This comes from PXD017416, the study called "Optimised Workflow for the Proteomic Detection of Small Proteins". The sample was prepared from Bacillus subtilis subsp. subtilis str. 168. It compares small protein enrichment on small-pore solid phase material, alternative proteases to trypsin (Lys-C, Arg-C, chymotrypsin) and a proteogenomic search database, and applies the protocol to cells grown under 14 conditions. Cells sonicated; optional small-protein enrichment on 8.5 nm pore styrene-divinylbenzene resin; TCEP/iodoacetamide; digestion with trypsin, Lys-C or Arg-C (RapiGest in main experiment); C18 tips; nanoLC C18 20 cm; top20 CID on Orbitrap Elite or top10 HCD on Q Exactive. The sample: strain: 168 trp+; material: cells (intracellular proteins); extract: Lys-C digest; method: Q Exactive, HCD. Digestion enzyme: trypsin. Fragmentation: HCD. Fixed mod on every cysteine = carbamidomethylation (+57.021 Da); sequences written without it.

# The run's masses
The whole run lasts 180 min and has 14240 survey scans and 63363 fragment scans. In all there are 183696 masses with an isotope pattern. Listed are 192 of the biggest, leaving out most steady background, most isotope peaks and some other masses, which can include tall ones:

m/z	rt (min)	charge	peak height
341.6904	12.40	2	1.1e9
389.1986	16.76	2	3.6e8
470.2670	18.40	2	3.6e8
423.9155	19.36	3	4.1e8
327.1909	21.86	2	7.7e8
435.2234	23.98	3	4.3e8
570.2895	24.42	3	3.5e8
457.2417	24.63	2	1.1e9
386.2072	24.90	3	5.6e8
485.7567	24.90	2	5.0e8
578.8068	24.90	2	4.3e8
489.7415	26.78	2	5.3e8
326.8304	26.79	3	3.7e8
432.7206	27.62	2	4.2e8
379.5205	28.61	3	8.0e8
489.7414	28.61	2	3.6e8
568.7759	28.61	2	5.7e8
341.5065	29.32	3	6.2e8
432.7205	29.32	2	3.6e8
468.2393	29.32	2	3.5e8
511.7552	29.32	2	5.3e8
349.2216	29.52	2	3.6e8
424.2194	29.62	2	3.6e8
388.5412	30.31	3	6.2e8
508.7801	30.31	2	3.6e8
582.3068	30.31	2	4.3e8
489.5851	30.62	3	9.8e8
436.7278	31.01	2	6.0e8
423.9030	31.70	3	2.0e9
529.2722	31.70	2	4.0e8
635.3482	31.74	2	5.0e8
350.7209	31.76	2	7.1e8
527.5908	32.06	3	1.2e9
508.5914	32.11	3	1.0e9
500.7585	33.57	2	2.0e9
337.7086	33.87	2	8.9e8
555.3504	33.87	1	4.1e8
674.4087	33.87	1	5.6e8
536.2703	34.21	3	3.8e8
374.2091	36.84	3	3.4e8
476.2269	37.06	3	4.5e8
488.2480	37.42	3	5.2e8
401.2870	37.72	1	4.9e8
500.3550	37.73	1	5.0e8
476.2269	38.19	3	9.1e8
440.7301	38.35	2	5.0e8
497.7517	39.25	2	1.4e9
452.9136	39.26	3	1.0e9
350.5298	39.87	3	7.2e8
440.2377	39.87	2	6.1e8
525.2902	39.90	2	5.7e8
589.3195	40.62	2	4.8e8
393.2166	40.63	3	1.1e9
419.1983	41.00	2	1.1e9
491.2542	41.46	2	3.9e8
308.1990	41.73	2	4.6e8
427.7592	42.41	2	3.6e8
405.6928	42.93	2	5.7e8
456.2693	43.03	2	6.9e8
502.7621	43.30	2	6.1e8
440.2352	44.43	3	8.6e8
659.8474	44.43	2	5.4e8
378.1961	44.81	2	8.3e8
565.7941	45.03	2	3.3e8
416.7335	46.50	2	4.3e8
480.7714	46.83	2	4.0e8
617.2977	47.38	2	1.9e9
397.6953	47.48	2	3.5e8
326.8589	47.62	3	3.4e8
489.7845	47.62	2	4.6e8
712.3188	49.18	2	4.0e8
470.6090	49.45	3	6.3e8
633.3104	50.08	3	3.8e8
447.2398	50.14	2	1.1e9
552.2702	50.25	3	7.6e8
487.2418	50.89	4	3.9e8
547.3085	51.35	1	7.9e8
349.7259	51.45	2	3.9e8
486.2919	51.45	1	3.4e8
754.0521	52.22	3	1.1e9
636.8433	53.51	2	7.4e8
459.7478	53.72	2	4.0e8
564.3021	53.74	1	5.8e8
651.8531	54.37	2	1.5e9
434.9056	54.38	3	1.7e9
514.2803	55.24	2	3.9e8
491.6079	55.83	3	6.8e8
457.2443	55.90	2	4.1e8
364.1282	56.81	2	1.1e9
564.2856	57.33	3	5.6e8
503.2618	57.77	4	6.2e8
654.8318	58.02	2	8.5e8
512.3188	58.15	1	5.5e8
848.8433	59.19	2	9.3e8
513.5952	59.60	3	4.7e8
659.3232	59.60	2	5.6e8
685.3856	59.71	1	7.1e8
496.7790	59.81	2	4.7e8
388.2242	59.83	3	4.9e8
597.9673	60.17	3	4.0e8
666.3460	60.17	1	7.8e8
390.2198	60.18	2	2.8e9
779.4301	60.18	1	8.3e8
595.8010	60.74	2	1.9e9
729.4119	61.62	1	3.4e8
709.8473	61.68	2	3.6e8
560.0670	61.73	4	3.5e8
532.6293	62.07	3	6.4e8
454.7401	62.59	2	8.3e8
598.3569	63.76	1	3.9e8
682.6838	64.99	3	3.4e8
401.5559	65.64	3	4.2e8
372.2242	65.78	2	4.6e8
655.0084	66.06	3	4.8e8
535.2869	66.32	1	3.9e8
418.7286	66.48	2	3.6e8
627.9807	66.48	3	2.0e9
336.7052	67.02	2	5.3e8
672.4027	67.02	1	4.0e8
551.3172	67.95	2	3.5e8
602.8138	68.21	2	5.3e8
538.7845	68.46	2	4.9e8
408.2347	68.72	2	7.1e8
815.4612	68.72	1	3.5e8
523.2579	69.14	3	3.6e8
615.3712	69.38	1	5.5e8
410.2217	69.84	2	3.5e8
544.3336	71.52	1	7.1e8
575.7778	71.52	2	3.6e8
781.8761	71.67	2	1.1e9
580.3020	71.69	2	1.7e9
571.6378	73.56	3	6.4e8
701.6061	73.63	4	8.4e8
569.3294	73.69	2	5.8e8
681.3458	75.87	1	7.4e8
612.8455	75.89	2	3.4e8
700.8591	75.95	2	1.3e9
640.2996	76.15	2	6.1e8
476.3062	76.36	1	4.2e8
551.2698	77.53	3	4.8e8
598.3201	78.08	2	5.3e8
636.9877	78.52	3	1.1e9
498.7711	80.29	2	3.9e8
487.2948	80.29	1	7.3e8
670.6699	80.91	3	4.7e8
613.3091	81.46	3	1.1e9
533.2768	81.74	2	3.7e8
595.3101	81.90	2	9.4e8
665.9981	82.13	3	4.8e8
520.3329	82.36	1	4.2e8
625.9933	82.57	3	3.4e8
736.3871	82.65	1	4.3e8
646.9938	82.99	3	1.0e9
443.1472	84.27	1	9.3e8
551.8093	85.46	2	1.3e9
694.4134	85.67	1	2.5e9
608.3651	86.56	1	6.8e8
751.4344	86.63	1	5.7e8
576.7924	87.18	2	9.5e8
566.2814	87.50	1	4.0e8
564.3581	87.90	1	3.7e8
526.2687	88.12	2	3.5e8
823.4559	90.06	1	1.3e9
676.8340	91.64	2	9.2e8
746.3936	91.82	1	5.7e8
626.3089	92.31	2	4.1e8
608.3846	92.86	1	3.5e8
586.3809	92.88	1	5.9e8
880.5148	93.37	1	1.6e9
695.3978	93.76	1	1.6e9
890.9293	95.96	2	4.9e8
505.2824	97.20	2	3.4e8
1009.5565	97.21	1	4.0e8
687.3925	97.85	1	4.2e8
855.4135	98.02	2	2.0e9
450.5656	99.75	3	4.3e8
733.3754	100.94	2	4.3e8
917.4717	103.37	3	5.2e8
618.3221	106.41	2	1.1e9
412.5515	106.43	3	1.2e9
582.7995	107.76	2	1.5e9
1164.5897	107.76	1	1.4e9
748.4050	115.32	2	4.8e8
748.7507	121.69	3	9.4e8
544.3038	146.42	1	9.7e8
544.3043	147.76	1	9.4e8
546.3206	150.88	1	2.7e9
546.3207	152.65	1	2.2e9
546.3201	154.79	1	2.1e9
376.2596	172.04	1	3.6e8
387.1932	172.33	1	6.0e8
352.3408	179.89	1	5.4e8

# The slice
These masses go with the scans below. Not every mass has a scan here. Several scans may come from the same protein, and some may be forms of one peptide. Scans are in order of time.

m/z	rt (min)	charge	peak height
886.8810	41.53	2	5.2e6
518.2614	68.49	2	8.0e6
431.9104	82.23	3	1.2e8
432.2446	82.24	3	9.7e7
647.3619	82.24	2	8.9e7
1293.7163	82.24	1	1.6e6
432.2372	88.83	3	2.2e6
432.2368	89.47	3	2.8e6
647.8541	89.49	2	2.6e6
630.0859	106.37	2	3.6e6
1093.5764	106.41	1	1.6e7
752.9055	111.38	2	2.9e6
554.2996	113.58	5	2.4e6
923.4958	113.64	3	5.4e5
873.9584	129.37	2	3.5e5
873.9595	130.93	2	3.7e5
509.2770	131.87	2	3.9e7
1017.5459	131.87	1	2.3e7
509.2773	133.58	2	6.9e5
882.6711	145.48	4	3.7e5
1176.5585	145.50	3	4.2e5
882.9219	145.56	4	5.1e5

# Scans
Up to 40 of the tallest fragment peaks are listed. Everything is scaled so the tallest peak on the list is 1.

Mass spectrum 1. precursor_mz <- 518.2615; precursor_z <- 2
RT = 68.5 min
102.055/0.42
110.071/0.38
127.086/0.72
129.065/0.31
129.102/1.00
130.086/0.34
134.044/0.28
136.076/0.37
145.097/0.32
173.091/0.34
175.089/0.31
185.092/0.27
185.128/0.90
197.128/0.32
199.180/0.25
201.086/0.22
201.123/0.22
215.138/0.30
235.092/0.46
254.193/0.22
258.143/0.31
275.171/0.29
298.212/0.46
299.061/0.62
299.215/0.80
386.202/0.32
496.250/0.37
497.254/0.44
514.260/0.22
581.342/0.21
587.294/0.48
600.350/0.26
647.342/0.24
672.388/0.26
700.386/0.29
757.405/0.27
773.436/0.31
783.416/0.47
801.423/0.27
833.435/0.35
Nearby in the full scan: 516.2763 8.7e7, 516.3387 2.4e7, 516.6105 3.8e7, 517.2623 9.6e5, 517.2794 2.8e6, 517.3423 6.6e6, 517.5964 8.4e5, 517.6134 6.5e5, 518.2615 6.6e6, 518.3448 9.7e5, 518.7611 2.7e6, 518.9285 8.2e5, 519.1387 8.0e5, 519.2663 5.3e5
Interpretation: AMLRDLTTD
Est. probability: 99%
Protein: Large ribosomal subunit protein bL17 (rplQ, P20277)
Interpreted peaks: 134.044 [y1+]; 235.092 [y2+]; 833.435 [y7+]; 587.294 [b5+]; 700.386 [b6+]; 801.423 [b7+]; 783.416 [b7-H2O+]; 175.089 [a2+]; 672.388 [a6+]; 773.436 [a7+]

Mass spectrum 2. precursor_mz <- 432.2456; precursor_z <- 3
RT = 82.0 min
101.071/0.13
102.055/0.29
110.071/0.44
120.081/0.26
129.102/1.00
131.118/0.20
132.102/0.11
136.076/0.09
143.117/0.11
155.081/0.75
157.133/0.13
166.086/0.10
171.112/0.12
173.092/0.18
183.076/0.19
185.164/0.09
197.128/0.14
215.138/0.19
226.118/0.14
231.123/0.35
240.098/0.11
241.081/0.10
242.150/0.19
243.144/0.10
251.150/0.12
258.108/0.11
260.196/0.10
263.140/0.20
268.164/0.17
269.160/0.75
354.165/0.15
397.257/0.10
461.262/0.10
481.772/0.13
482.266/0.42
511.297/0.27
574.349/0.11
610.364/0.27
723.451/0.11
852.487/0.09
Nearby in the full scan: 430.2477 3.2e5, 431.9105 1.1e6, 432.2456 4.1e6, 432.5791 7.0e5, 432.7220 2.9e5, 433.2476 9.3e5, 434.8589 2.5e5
Interpretation: EALQELVNKHL picked at isotope +1
Est. probability: 99%
Protein: Thioredoxin (trxA, P14949)
Interpreted peaks: 132.102 [y1+]; 269.160 [y2+]; 397.257 [y3+]; 511.297 [y4+]; 610.364 [y5+]; 723.451 [y6+]; 852.487 [y7+]; 251.150 [y2-H2O+]; 481.772 [y8-H2O++]; 482.266 [y8-NH3++]; 183.076 [b2-H2O+]; 102.055 [a1+]; 173.092 [a2+]; 101.071 [immonium Q]; 110.071 [immonium H]

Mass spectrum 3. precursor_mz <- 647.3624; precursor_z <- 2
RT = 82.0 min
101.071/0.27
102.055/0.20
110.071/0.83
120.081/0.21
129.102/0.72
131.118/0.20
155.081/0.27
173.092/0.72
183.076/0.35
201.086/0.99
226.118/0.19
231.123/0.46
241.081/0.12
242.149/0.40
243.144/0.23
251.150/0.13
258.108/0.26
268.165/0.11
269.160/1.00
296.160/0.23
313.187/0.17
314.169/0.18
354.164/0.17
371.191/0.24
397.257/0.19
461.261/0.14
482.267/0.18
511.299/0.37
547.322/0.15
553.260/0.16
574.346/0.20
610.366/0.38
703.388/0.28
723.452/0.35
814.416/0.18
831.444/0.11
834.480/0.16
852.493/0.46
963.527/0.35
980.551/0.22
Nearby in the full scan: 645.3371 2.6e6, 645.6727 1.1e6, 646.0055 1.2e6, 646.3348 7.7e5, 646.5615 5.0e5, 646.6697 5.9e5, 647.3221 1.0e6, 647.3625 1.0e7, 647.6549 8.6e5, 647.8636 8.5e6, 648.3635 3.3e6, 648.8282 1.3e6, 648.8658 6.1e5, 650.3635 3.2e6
Interpretation: EALQELVNKHL
Est. probability: 99%
Protein: Thioredoxin (trxA, P14949)
Interpreted peaks: 269.160 [y2+]; 397.257 [y3+]; 511.299 [y4+]; 610.366 [y5+]; 723.452 [y6+]; 852.493 [y7+]; 980.551 [y8+]; 547.322 [y9++]; 201.086 [b2+]; 314.169 [b3+]; 251.150 [y2-H2O+]; 834.480 [y7-H2O+]; 963.527 [y8-NH3+]; 482.267 [y8-NH3++]; 183.076 [b2-H2O+]; 296.160 [b3-H2O+]; 553.260 [b5-H2O+]; 102.055 [a1+]; 173.092 [a2+]; 242.149 [internal-LQ]; 243.144 [internal-NK]; 258.108 [internal-QE]; 313.187 [internal-ALQ]; 371.191 [internal-LQE]; 101.071 [immonium Q]; 110.071 [immonium H]

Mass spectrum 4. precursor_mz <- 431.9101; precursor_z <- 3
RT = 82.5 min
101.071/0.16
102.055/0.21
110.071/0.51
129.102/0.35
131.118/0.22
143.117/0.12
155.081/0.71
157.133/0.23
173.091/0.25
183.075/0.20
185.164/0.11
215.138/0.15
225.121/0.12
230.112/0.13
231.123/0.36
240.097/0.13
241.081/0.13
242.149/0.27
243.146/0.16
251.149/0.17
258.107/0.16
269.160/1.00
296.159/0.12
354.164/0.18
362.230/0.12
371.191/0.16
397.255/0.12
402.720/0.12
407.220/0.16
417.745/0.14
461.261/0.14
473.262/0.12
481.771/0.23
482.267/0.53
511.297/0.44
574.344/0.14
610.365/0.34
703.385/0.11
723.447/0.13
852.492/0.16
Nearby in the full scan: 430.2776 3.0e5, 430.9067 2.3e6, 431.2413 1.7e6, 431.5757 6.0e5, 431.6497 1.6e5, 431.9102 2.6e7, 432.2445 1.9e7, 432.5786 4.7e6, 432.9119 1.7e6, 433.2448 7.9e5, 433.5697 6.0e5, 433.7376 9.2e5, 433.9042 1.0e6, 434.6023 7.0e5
Same neutral mass as scan 3, in a different charge state and at about the same time. The peaks in common include scan 3's y2+, y3+, y4+, y5+, y6+ and y7+.
Interpretation: EALQELVNKHL
Est. probability: 99%
Protein: Thioredoxin (trxA, P14949)
Interpreted peaks: 269.160 [y2+]; 397.255 [y3+]; 511.297 [y4+]; 610.365 [y5+]; 723.447 [y6+]; 362.230 [y6++]; 852.492 [y7+]; 251.149 [y2-H2O+]; 417.745 [y7-H2O++]; 481.771 [y8-H2O++]; 482.267 [y8-NH3++]; 183.075 [b2-H2O+]; 296.159 [b3-H2O+]; 102.055 [a1+]; 173.091 [a2+]; 230.112 [internal-QE-CO]; 240.097 [internal-QE-H2O]; 242.149 [internal-LQ]; 243.146 [internal-NK]; 258.107 [internal-QE]; 371.191 [internal-LQE]; 101.071 [immonium Q]; 110.071 [immonium H]

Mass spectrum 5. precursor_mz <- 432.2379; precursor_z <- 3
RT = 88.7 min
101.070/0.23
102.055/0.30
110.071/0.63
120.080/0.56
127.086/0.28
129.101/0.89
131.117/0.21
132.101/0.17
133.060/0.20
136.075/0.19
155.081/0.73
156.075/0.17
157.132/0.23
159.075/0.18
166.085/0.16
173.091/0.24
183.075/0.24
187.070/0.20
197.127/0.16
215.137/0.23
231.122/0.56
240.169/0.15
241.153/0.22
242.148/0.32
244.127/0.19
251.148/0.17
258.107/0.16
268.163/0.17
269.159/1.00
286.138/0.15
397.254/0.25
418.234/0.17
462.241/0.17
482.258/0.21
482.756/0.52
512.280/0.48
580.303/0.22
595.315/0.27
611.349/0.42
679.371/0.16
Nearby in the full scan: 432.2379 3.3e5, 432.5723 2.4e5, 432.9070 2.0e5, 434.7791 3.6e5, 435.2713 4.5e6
Compared with scan 3, the neutral mass is about 0.98 Da heavier. The peaks in common include that scan's y2+ and y3+. Moved by the same mass: that scan's y4+ to 512.280, y5+ to 611.349.
Interpretation: EALQELVN(+0.98)KHL
Est. probability: 99%
Protein: Thioredoxin (trxA, P14949)
Interpreted peaks: 132.101 [y1+]; 269.159 [y2+]; 397.254 [y3+]; 512.280 [y4+]; 611.349 [y5+]; 251.148 [y2-H2O+]; 418.234 [y7-H2O++]; 482.756 [y8-NH3++]; 183.075 [b2-H2O+]; 102.055 [a1+]; 173.091 [a2+]; 101.070 [immonium Q]; 110.071 [immonium H]

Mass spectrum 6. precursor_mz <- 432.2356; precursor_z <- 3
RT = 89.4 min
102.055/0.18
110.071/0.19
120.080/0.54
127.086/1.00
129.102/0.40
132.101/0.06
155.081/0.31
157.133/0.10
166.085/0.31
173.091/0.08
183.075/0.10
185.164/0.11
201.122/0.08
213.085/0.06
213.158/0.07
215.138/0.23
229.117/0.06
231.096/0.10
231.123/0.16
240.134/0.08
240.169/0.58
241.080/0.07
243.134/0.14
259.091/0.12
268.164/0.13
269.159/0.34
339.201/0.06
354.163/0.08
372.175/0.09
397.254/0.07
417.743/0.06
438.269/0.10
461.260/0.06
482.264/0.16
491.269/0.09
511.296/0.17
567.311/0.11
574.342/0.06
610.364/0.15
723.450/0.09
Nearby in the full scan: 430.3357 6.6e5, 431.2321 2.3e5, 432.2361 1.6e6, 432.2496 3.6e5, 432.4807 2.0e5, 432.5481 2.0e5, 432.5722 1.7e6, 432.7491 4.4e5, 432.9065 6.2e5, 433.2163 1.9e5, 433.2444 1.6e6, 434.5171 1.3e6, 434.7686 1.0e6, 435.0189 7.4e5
The same precursor as scan 5. A modification may sit on another residue here, which would move the fragments between the two sites. The peaks in common include that scan's y1+, y2+ and y3+.
Interpretation: EALQ(+0.98)ELVNKHL
Est. probability: 85%
Not ruled out: something else (15%)
Protein: Thioredoxin (trxA, P14949)
Interpreted peaks: 132.101 [y1+]; 269.159 [y2+]; 397.254 [y3+]; 511.296 [y4+]; 610.364 [y5+]; 723.450 [y6+]; 491.269 [y8++]; 417.743 [y7-H2O++]; 482.264 [y8-H2O++]; 183.075 [b2-H2O+]; 102.055 [a1+]; 173.091 [a2+]; 354.163 [internal-LQ(+0.98)E-H2O]; 372.175 [internal-LQ(+0.98)E]; 110.071 [immonium H]

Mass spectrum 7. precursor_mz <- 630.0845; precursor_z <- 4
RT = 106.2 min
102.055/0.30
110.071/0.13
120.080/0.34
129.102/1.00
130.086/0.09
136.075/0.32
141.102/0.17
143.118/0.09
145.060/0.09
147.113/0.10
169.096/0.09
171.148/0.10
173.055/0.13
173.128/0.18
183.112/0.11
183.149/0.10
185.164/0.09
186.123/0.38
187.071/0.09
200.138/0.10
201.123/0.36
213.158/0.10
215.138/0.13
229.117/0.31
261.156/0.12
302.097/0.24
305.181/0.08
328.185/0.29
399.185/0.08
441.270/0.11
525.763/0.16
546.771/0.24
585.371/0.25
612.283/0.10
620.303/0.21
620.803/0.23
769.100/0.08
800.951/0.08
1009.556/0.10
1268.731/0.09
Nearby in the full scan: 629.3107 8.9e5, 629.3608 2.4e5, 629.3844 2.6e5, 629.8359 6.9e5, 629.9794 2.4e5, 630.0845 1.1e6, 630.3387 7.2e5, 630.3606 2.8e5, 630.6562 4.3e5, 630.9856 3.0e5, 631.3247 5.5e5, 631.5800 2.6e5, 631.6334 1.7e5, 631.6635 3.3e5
Interpretation: DGEVVETSVGFKPKEALQELVNK picked at isotope +1
Est. probability: 90%
Protein: Thioredoxin (trxA, P14949)
Interpreted peaks: 147.113 [y1+]; 261.156 [y2+]; 1268.731 [y11+]; 800.951 [y14++]; 173.055 [b2+]; 302.097 [b3+]; 129.102 [y1-H2O+]; 130.086 [y1-NH3+]; 145.060 [a2+]; 102.055 [immonium E]; 120.080 [immonium F]

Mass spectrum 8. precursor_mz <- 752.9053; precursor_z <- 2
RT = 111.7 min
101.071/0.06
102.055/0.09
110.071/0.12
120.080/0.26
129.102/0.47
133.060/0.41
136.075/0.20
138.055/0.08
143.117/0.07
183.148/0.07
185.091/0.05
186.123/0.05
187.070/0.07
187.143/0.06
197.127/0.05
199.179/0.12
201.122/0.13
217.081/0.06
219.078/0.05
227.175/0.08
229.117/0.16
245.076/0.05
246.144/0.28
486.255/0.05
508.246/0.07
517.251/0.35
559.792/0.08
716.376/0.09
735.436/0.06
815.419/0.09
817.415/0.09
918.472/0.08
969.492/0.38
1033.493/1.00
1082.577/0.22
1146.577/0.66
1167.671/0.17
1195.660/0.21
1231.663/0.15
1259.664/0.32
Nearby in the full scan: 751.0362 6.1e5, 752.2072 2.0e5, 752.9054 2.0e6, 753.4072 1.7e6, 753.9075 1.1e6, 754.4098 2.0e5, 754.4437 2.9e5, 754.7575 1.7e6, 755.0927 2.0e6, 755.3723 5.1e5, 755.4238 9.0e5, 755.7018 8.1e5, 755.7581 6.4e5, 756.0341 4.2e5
Interpretation: AM(+15.99)LRDLTTDLIIN
Est. probability: 99%
Protein: Large ribosomal subunit protein bL17 (rplQ, P20277)
Interpreted peaks: 133.060 [y1+]; 246.144 [y2+]; 219.078 [b2+]; 716.376 [b6+]; 817.415 [b7+]; 918.472 [b8+]; 1033.493 [b9+]; 517.251 [b9++]; 1146.577 [b10+]; 1259.664 [b11+]; 229.117 [y2-NH3+]; 969.492 [b9-CH4SO+]; 508.246 [b9-H2O++]; 1082.577 [b10-CH4SO+]; 1195.660 [b11-CH4SO+]; 1231.663 [a11+]; 199.179 [internal-LI-CO]; 217.081 [internal-TD]; 227.175 [internal-LI]

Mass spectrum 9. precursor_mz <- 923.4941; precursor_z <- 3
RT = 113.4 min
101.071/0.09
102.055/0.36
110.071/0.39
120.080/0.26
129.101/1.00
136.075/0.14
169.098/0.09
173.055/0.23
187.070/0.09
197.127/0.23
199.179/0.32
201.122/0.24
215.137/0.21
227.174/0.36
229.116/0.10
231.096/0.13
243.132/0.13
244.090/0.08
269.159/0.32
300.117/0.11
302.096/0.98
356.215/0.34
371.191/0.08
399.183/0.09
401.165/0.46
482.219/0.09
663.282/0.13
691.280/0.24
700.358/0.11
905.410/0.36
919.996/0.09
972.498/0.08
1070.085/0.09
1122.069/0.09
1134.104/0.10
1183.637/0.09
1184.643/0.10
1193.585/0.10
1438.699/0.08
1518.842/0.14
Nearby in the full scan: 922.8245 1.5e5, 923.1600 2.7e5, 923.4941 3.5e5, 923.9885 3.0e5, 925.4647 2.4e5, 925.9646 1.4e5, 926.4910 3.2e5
Interpretation: DGEVVETSVGFKPKEALQELVNKHL picked at isotope +2
Est. probability: 90%
Protein: Thioredoxin (trxA, P14949)
Interpreted peaks: 269.159 [y2+]; 1518.842 [y13+]; 1134.104 [y20++]; 1183.637 [y21++]; 173.055 [b2+]; 302.096 [b3+]; 401.165 [b4+]; 482.219 [b5-H2O+]; 371.191 [internal-LQE]; 101.071 [immonium Q]; 102.055 [immonium E]; 110.071 [immonium H]; 120.080 [immonium F]

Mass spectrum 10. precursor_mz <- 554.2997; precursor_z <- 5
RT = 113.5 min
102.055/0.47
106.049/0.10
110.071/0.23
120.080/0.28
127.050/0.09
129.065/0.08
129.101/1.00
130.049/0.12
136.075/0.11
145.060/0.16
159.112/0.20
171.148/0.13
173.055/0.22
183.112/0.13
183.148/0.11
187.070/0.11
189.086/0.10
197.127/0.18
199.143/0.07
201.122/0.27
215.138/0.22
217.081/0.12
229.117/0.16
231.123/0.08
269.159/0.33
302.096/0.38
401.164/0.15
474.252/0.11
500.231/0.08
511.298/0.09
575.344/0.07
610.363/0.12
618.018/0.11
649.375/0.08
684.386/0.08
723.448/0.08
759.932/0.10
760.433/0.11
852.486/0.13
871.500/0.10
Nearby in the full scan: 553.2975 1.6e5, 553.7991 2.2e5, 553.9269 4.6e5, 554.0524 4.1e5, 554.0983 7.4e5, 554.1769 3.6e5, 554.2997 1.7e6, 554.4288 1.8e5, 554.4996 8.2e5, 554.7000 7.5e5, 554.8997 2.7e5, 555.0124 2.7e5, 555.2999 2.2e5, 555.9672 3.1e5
Interpretation: DGEVVETSVGFKPKEALQELVNKHL picked at isotope +1
Est. probability: 90%
Protein: Thioredoxin (trxA, P14949)
Interpreted peaks: 269.159 [y2+]; 511.298 [y4+]; 610.363 [y5+]; 723.448 [y6+]; 852.486 [y7+]; 759.932 [y13++]; 173.055 [b2+]; 302.096 [b3+]; 401.164 [b4+]; 500.231 [b5+]; 145.060 [a2+]; 102.055 [immonium E]; 110.071 [immonium H]; 120.080 [immonium F]; 760.433 [y13++ M+1]

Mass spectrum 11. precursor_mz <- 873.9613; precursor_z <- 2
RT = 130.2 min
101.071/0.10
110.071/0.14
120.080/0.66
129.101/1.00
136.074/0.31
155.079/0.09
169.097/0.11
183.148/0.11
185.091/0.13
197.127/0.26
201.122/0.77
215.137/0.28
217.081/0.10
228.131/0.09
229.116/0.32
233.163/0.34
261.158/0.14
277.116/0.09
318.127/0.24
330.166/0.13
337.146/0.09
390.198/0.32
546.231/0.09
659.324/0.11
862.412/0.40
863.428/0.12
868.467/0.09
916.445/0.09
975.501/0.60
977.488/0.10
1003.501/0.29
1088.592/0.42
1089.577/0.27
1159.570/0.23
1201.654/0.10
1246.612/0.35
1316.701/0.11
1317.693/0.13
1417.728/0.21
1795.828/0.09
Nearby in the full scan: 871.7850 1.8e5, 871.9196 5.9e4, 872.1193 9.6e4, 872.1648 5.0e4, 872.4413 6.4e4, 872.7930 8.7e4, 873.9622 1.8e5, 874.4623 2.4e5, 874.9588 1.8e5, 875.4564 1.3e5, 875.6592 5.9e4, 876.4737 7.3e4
Interpretation: DLTTDLIINERIETT
Est. probability: 99%
Protein: Large ribosomal subunit protein bL17 (rplQ, P20277)
Interpreted peaks: 862.412 [y7+]; 975.501 [y8+]; 1088.592 [y9+]; 1201.654 [y10+]; 1316.701 [y11+]; 1417.728 [y12+]; 229.116 [b2+]; 330.166 [b3+]; 546.231 [b5+]; 659.324 [b6+]; 201.122 [a2+]; 318.127 [internal-TTD]; 1317.693 [y11+ M+1]

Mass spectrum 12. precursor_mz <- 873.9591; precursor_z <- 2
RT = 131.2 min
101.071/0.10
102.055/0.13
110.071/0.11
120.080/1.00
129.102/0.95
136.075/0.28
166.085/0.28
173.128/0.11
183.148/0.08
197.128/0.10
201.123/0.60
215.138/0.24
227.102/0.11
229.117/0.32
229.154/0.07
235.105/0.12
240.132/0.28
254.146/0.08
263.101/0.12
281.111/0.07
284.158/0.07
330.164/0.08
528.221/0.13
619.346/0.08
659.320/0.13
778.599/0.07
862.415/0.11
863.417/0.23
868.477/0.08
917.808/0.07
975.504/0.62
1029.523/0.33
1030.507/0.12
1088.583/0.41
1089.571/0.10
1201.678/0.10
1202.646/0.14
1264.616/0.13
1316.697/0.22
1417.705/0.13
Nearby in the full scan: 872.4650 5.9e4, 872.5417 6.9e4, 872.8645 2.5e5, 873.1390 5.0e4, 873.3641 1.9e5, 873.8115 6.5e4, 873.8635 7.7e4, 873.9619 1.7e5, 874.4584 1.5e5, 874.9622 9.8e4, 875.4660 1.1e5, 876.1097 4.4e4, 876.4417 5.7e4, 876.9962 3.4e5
The same precursor as scan 11. Recurring here: scan 11's b2+, b3+, b6+, y7+, y8+, y9+, y10+ and y11+.
Interpretation: DLTTDLIINERIETT
Est. probability: 99%
Protein: Large ribosomal subunit protein bL17 (rplQ, P20277)
Interpreted peaks: 862.415 [y7+]; 975.504 [y8+]; 1088.583 [y9+]; 1201.678 [y10+]; 1316.697 [y11+]; 229.117 [b2+]; 330.164 [b3+]; 659.320 [b6+]; 102.055 [y1-H2O+]; 528.221 [b5-H2O+]; 201.123 [a2+]

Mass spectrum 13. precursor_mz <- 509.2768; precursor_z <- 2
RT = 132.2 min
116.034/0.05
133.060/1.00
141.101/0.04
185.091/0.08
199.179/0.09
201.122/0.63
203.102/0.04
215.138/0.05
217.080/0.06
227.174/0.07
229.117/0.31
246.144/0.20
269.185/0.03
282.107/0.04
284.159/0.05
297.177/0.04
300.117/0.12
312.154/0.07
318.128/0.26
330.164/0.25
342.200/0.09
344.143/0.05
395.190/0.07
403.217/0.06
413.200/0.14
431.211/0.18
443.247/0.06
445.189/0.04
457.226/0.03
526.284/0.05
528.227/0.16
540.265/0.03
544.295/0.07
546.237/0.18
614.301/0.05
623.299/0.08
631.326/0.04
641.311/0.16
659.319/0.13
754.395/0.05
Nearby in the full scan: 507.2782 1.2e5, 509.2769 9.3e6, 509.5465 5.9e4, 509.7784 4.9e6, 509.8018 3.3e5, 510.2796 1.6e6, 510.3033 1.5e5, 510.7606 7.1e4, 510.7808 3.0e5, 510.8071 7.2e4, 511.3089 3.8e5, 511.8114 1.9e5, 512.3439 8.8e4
Compared with scan 12, the neutral mass is about 729.36 Da lighter. The peaks in common include that scan's b2+, b3+ and b6+. Shifted by that mass: that scan's y8+ to 246.144 (y2+ here).
Interpretation: DLTTDLIIN
Est. probability: 99%
Protein: Large ribosomal subunit protein bL17 (rplQ, P20277)
Interpreted peaks: 133.060 [y1+]; 246.144 [y2+]; 229.117 [b2+]; 330.164 [b3+]; 431.211 [b4+]; 546.237 [b5+]; 659.319 [b6+]; 116.034 [y1-NH3+]; 342.200 [y3-NH3+]; 312.154 [b3-H2O+]; 413.200 [b4-H2O+]; 528.227 [b5-H2O+]; 641.311 [b6-H2O+]; 754.395 [b7-H2O+]; 201.122 [a2+]; 403.217 [a4+]; 631.326 [a6+]; 185.091 [internal-TT-H2O]; 199.179 [internal-LI-CO]; 203.102 [internal-TT]; 215.138 [internal-LT]; 217.080 [internal-TD]; 227.174 [internal-LI]; 300.117 [internal-TTD-H2O]; 318.128 [internal-TTD]; 443.247 [internal-TDLI]

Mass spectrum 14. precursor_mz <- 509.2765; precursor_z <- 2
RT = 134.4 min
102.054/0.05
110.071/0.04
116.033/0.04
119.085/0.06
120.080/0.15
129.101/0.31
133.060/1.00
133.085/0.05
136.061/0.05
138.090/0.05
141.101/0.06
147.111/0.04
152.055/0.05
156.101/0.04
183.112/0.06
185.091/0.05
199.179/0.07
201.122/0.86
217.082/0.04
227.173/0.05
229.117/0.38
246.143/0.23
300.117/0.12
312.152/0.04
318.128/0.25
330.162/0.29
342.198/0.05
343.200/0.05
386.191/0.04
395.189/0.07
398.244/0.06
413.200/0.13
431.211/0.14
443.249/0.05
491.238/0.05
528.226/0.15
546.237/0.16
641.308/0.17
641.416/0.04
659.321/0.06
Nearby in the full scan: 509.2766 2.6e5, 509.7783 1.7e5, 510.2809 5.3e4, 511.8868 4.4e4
The same precursor as scan 13, but 2 min later. Recurring here: that scan's b2+, b3+, b4+, b5+, b6+, y1+ and y2+.
Interpretation: DLTTDLIIN
Est. probability: 99%
Protein: Large ribosomal subunit protein bL17 (rplQ, P20277)
Interpreted peaks: 133.060 [y1+]; 246.143 [y2+]; 229.117 [b2+]; 330.162 [b3+]; 431.211 [b4+]; 546.237 [b5+]; 659.321 [b6+]; 116.033 [y1-NH3+]; 342.198 [y3-NH3+]; 312.152 [b3-H2O+]; 413.200 [b4-H2O+]; 528.226 [b5-H2O+]; 641.308 [b6-H2O+]; 201.122 [a2+]; 199.179 [internal-LI-CO]; 217.082 [internal-TD]; 227.173 [internal-LI]; 300.117 [internal-TTD-H2O]; 318.128 [internal-TTD]; 443.249 [internal-TDLI]

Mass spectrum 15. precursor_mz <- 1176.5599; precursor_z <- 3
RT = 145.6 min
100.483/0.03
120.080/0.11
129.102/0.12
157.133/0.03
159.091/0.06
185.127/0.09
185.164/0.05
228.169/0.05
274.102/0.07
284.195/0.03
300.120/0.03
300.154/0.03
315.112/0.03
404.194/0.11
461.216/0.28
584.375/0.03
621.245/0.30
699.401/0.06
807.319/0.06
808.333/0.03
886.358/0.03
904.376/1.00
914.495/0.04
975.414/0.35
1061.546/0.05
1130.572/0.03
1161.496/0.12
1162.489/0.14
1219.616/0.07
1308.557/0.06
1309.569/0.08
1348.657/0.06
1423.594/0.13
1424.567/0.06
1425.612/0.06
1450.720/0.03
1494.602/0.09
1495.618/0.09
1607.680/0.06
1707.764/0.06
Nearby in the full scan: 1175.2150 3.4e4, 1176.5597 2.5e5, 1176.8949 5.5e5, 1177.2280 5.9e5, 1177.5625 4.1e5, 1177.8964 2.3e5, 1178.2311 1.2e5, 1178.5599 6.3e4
Interpretation: AIVKATDQSFSAETSEGVVLADFWAPWCGPCK
Est. probability: 99%
Protein: Thioredoxin (trxA, P14949)
Interpreted peaks: 404.194 [y3+]; 461.216 [y4+]; 621.245 [y5+]; 807.319 [y6+]; 904.376 [y7+]; 975.414 [y8+]; 1161.496 [y9+]; 1308.557 [y10+]; 1423.594 [y11+]; 1494.602 [y12+]; 185.127 [b2+]; 284.195 [b3+]; 584.375 [b6+]; 699.401 [b7+]; 914.495 [b9+]; 1061.546 [b10+]; 1219.616 [b12+]; 1348.657 [b13+]; 129.102 [y1-H2O+]; 1130.572 [b11-H2O+]; 157.133 [a2+]; 228.169 [internal-VK]; 274.102 [internal-SEG]; 300.154 [internal-LAD]; 315.112 [internal-CGP]; 120.080 [immonium F]; 159.091 [immonium W]; 1309.569 [y10+ M+1]; 1495.618 [y12+ M+1]

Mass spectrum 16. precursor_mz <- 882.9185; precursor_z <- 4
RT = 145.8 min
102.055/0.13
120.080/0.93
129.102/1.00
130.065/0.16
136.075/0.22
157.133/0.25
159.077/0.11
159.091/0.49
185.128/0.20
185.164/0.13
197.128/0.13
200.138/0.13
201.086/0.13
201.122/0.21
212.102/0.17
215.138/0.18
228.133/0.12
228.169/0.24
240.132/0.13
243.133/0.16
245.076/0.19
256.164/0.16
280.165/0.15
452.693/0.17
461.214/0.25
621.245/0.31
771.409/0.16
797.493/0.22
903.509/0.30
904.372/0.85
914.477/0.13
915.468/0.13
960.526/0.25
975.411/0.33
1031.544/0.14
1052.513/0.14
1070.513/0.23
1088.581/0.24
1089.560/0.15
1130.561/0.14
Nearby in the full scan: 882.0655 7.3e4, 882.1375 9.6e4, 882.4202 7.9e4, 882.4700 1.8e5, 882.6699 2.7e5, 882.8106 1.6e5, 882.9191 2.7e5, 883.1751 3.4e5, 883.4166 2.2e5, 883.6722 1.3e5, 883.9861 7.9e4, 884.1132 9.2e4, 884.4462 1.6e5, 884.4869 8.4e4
Interpretation: AIVKATDQSFSAETSEGVVLADFWAPWCGPCK picked at isotope +1
Est. probability: 35%
Not ruled out: AIVKATDQ(+0.98)SFSAETSEGVVLADFWAPWCGPCK (20%); something else (45%)
Either deamidation, or the instrument picked a heavier isotope.
Protein: Thioredoxin (trxA, P14949), if the peptide is right
Interpreted peaks (best match): 461.214 [y4+]; 621.245 [y5+]; 904.372 [y7+]; 452.693 [y7++]; 975.411 [y8+]; 185.128 [b2+]; 914.477 [b9+]; 129.102 [y1-H2O+]; 1130.561 [b11-H2O+]; 157.133 [a2+]; 256.164 [internal-GVV]; 102.055 [immonium E]; 120.080 [immonium F]; 159.091 [immonium W]

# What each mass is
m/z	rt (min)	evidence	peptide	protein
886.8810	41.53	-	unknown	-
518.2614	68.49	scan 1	AMLRDLTTD	rplQ
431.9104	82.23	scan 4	EALQELVNKHL	trxA
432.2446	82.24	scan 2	EALQELVNKHL picked at isotope +1	trxA
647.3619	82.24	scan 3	EALQELVNKHL	trxA
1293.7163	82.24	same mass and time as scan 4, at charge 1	EALQELVNKHL	trxA
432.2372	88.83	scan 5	EALQELVN(+0.98)KHL	trxA
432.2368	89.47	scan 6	EALQ(+0.98)ELVNKHL	trxA
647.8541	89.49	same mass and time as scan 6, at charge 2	EALQ(+0.98)ELVNKHL	trxA
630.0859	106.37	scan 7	DGEVVETSVGFKPKEALQELVNK picked at isotope +1	trxA
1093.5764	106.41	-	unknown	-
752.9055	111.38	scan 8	AM(+15.99)LRDLTTDLIIN	rplQ
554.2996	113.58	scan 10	DGEVVETSVGFKPKEALQELVNKHL picked at isotope +1	trxA
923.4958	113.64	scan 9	DGEVVETSVGFKPKEALQELVNKHL picked at isotope +2	trxA
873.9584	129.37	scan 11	DLTTDLIINERIETT	rplQ
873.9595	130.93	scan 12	DLTTDLIINERIETT	rplQ
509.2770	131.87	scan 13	DLTTDLIIN	rplQ
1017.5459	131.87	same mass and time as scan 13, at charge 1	DLTTDLIIN	rplQ
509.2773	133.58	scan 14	DLTTDLIIN	rplQ
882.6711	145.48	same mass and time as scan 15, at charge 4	AIVKATDQSFSAETSEGVVLADFWAPWCGPCK	trxA
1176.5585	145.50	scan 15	AIVKATDQSFSAETSEGVVLADFWAPWCGPCK	trxA
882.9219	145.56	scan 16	AIVKATDQSFSAETSEGVVLADFWAPWCGPCK picked at isotope +1 (only a guess)	trxA, if the peptide is right

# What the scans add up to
- Scans 1, 8, 11, 12, 13 and 14: 4 peptides of Large ribosomal subunit protein bL17 (rplQ, P20277). These scans cover residues 15-33 of its 120 residues.
- Scans 2, 3, 4, 5, 6, 7, 9, 10 and 15: 4 peptides of Thioredoxin (trxA, P14949). These scans cover residues 2-33 and 80-104 of its 104 residues. Scan 16 may belong here too.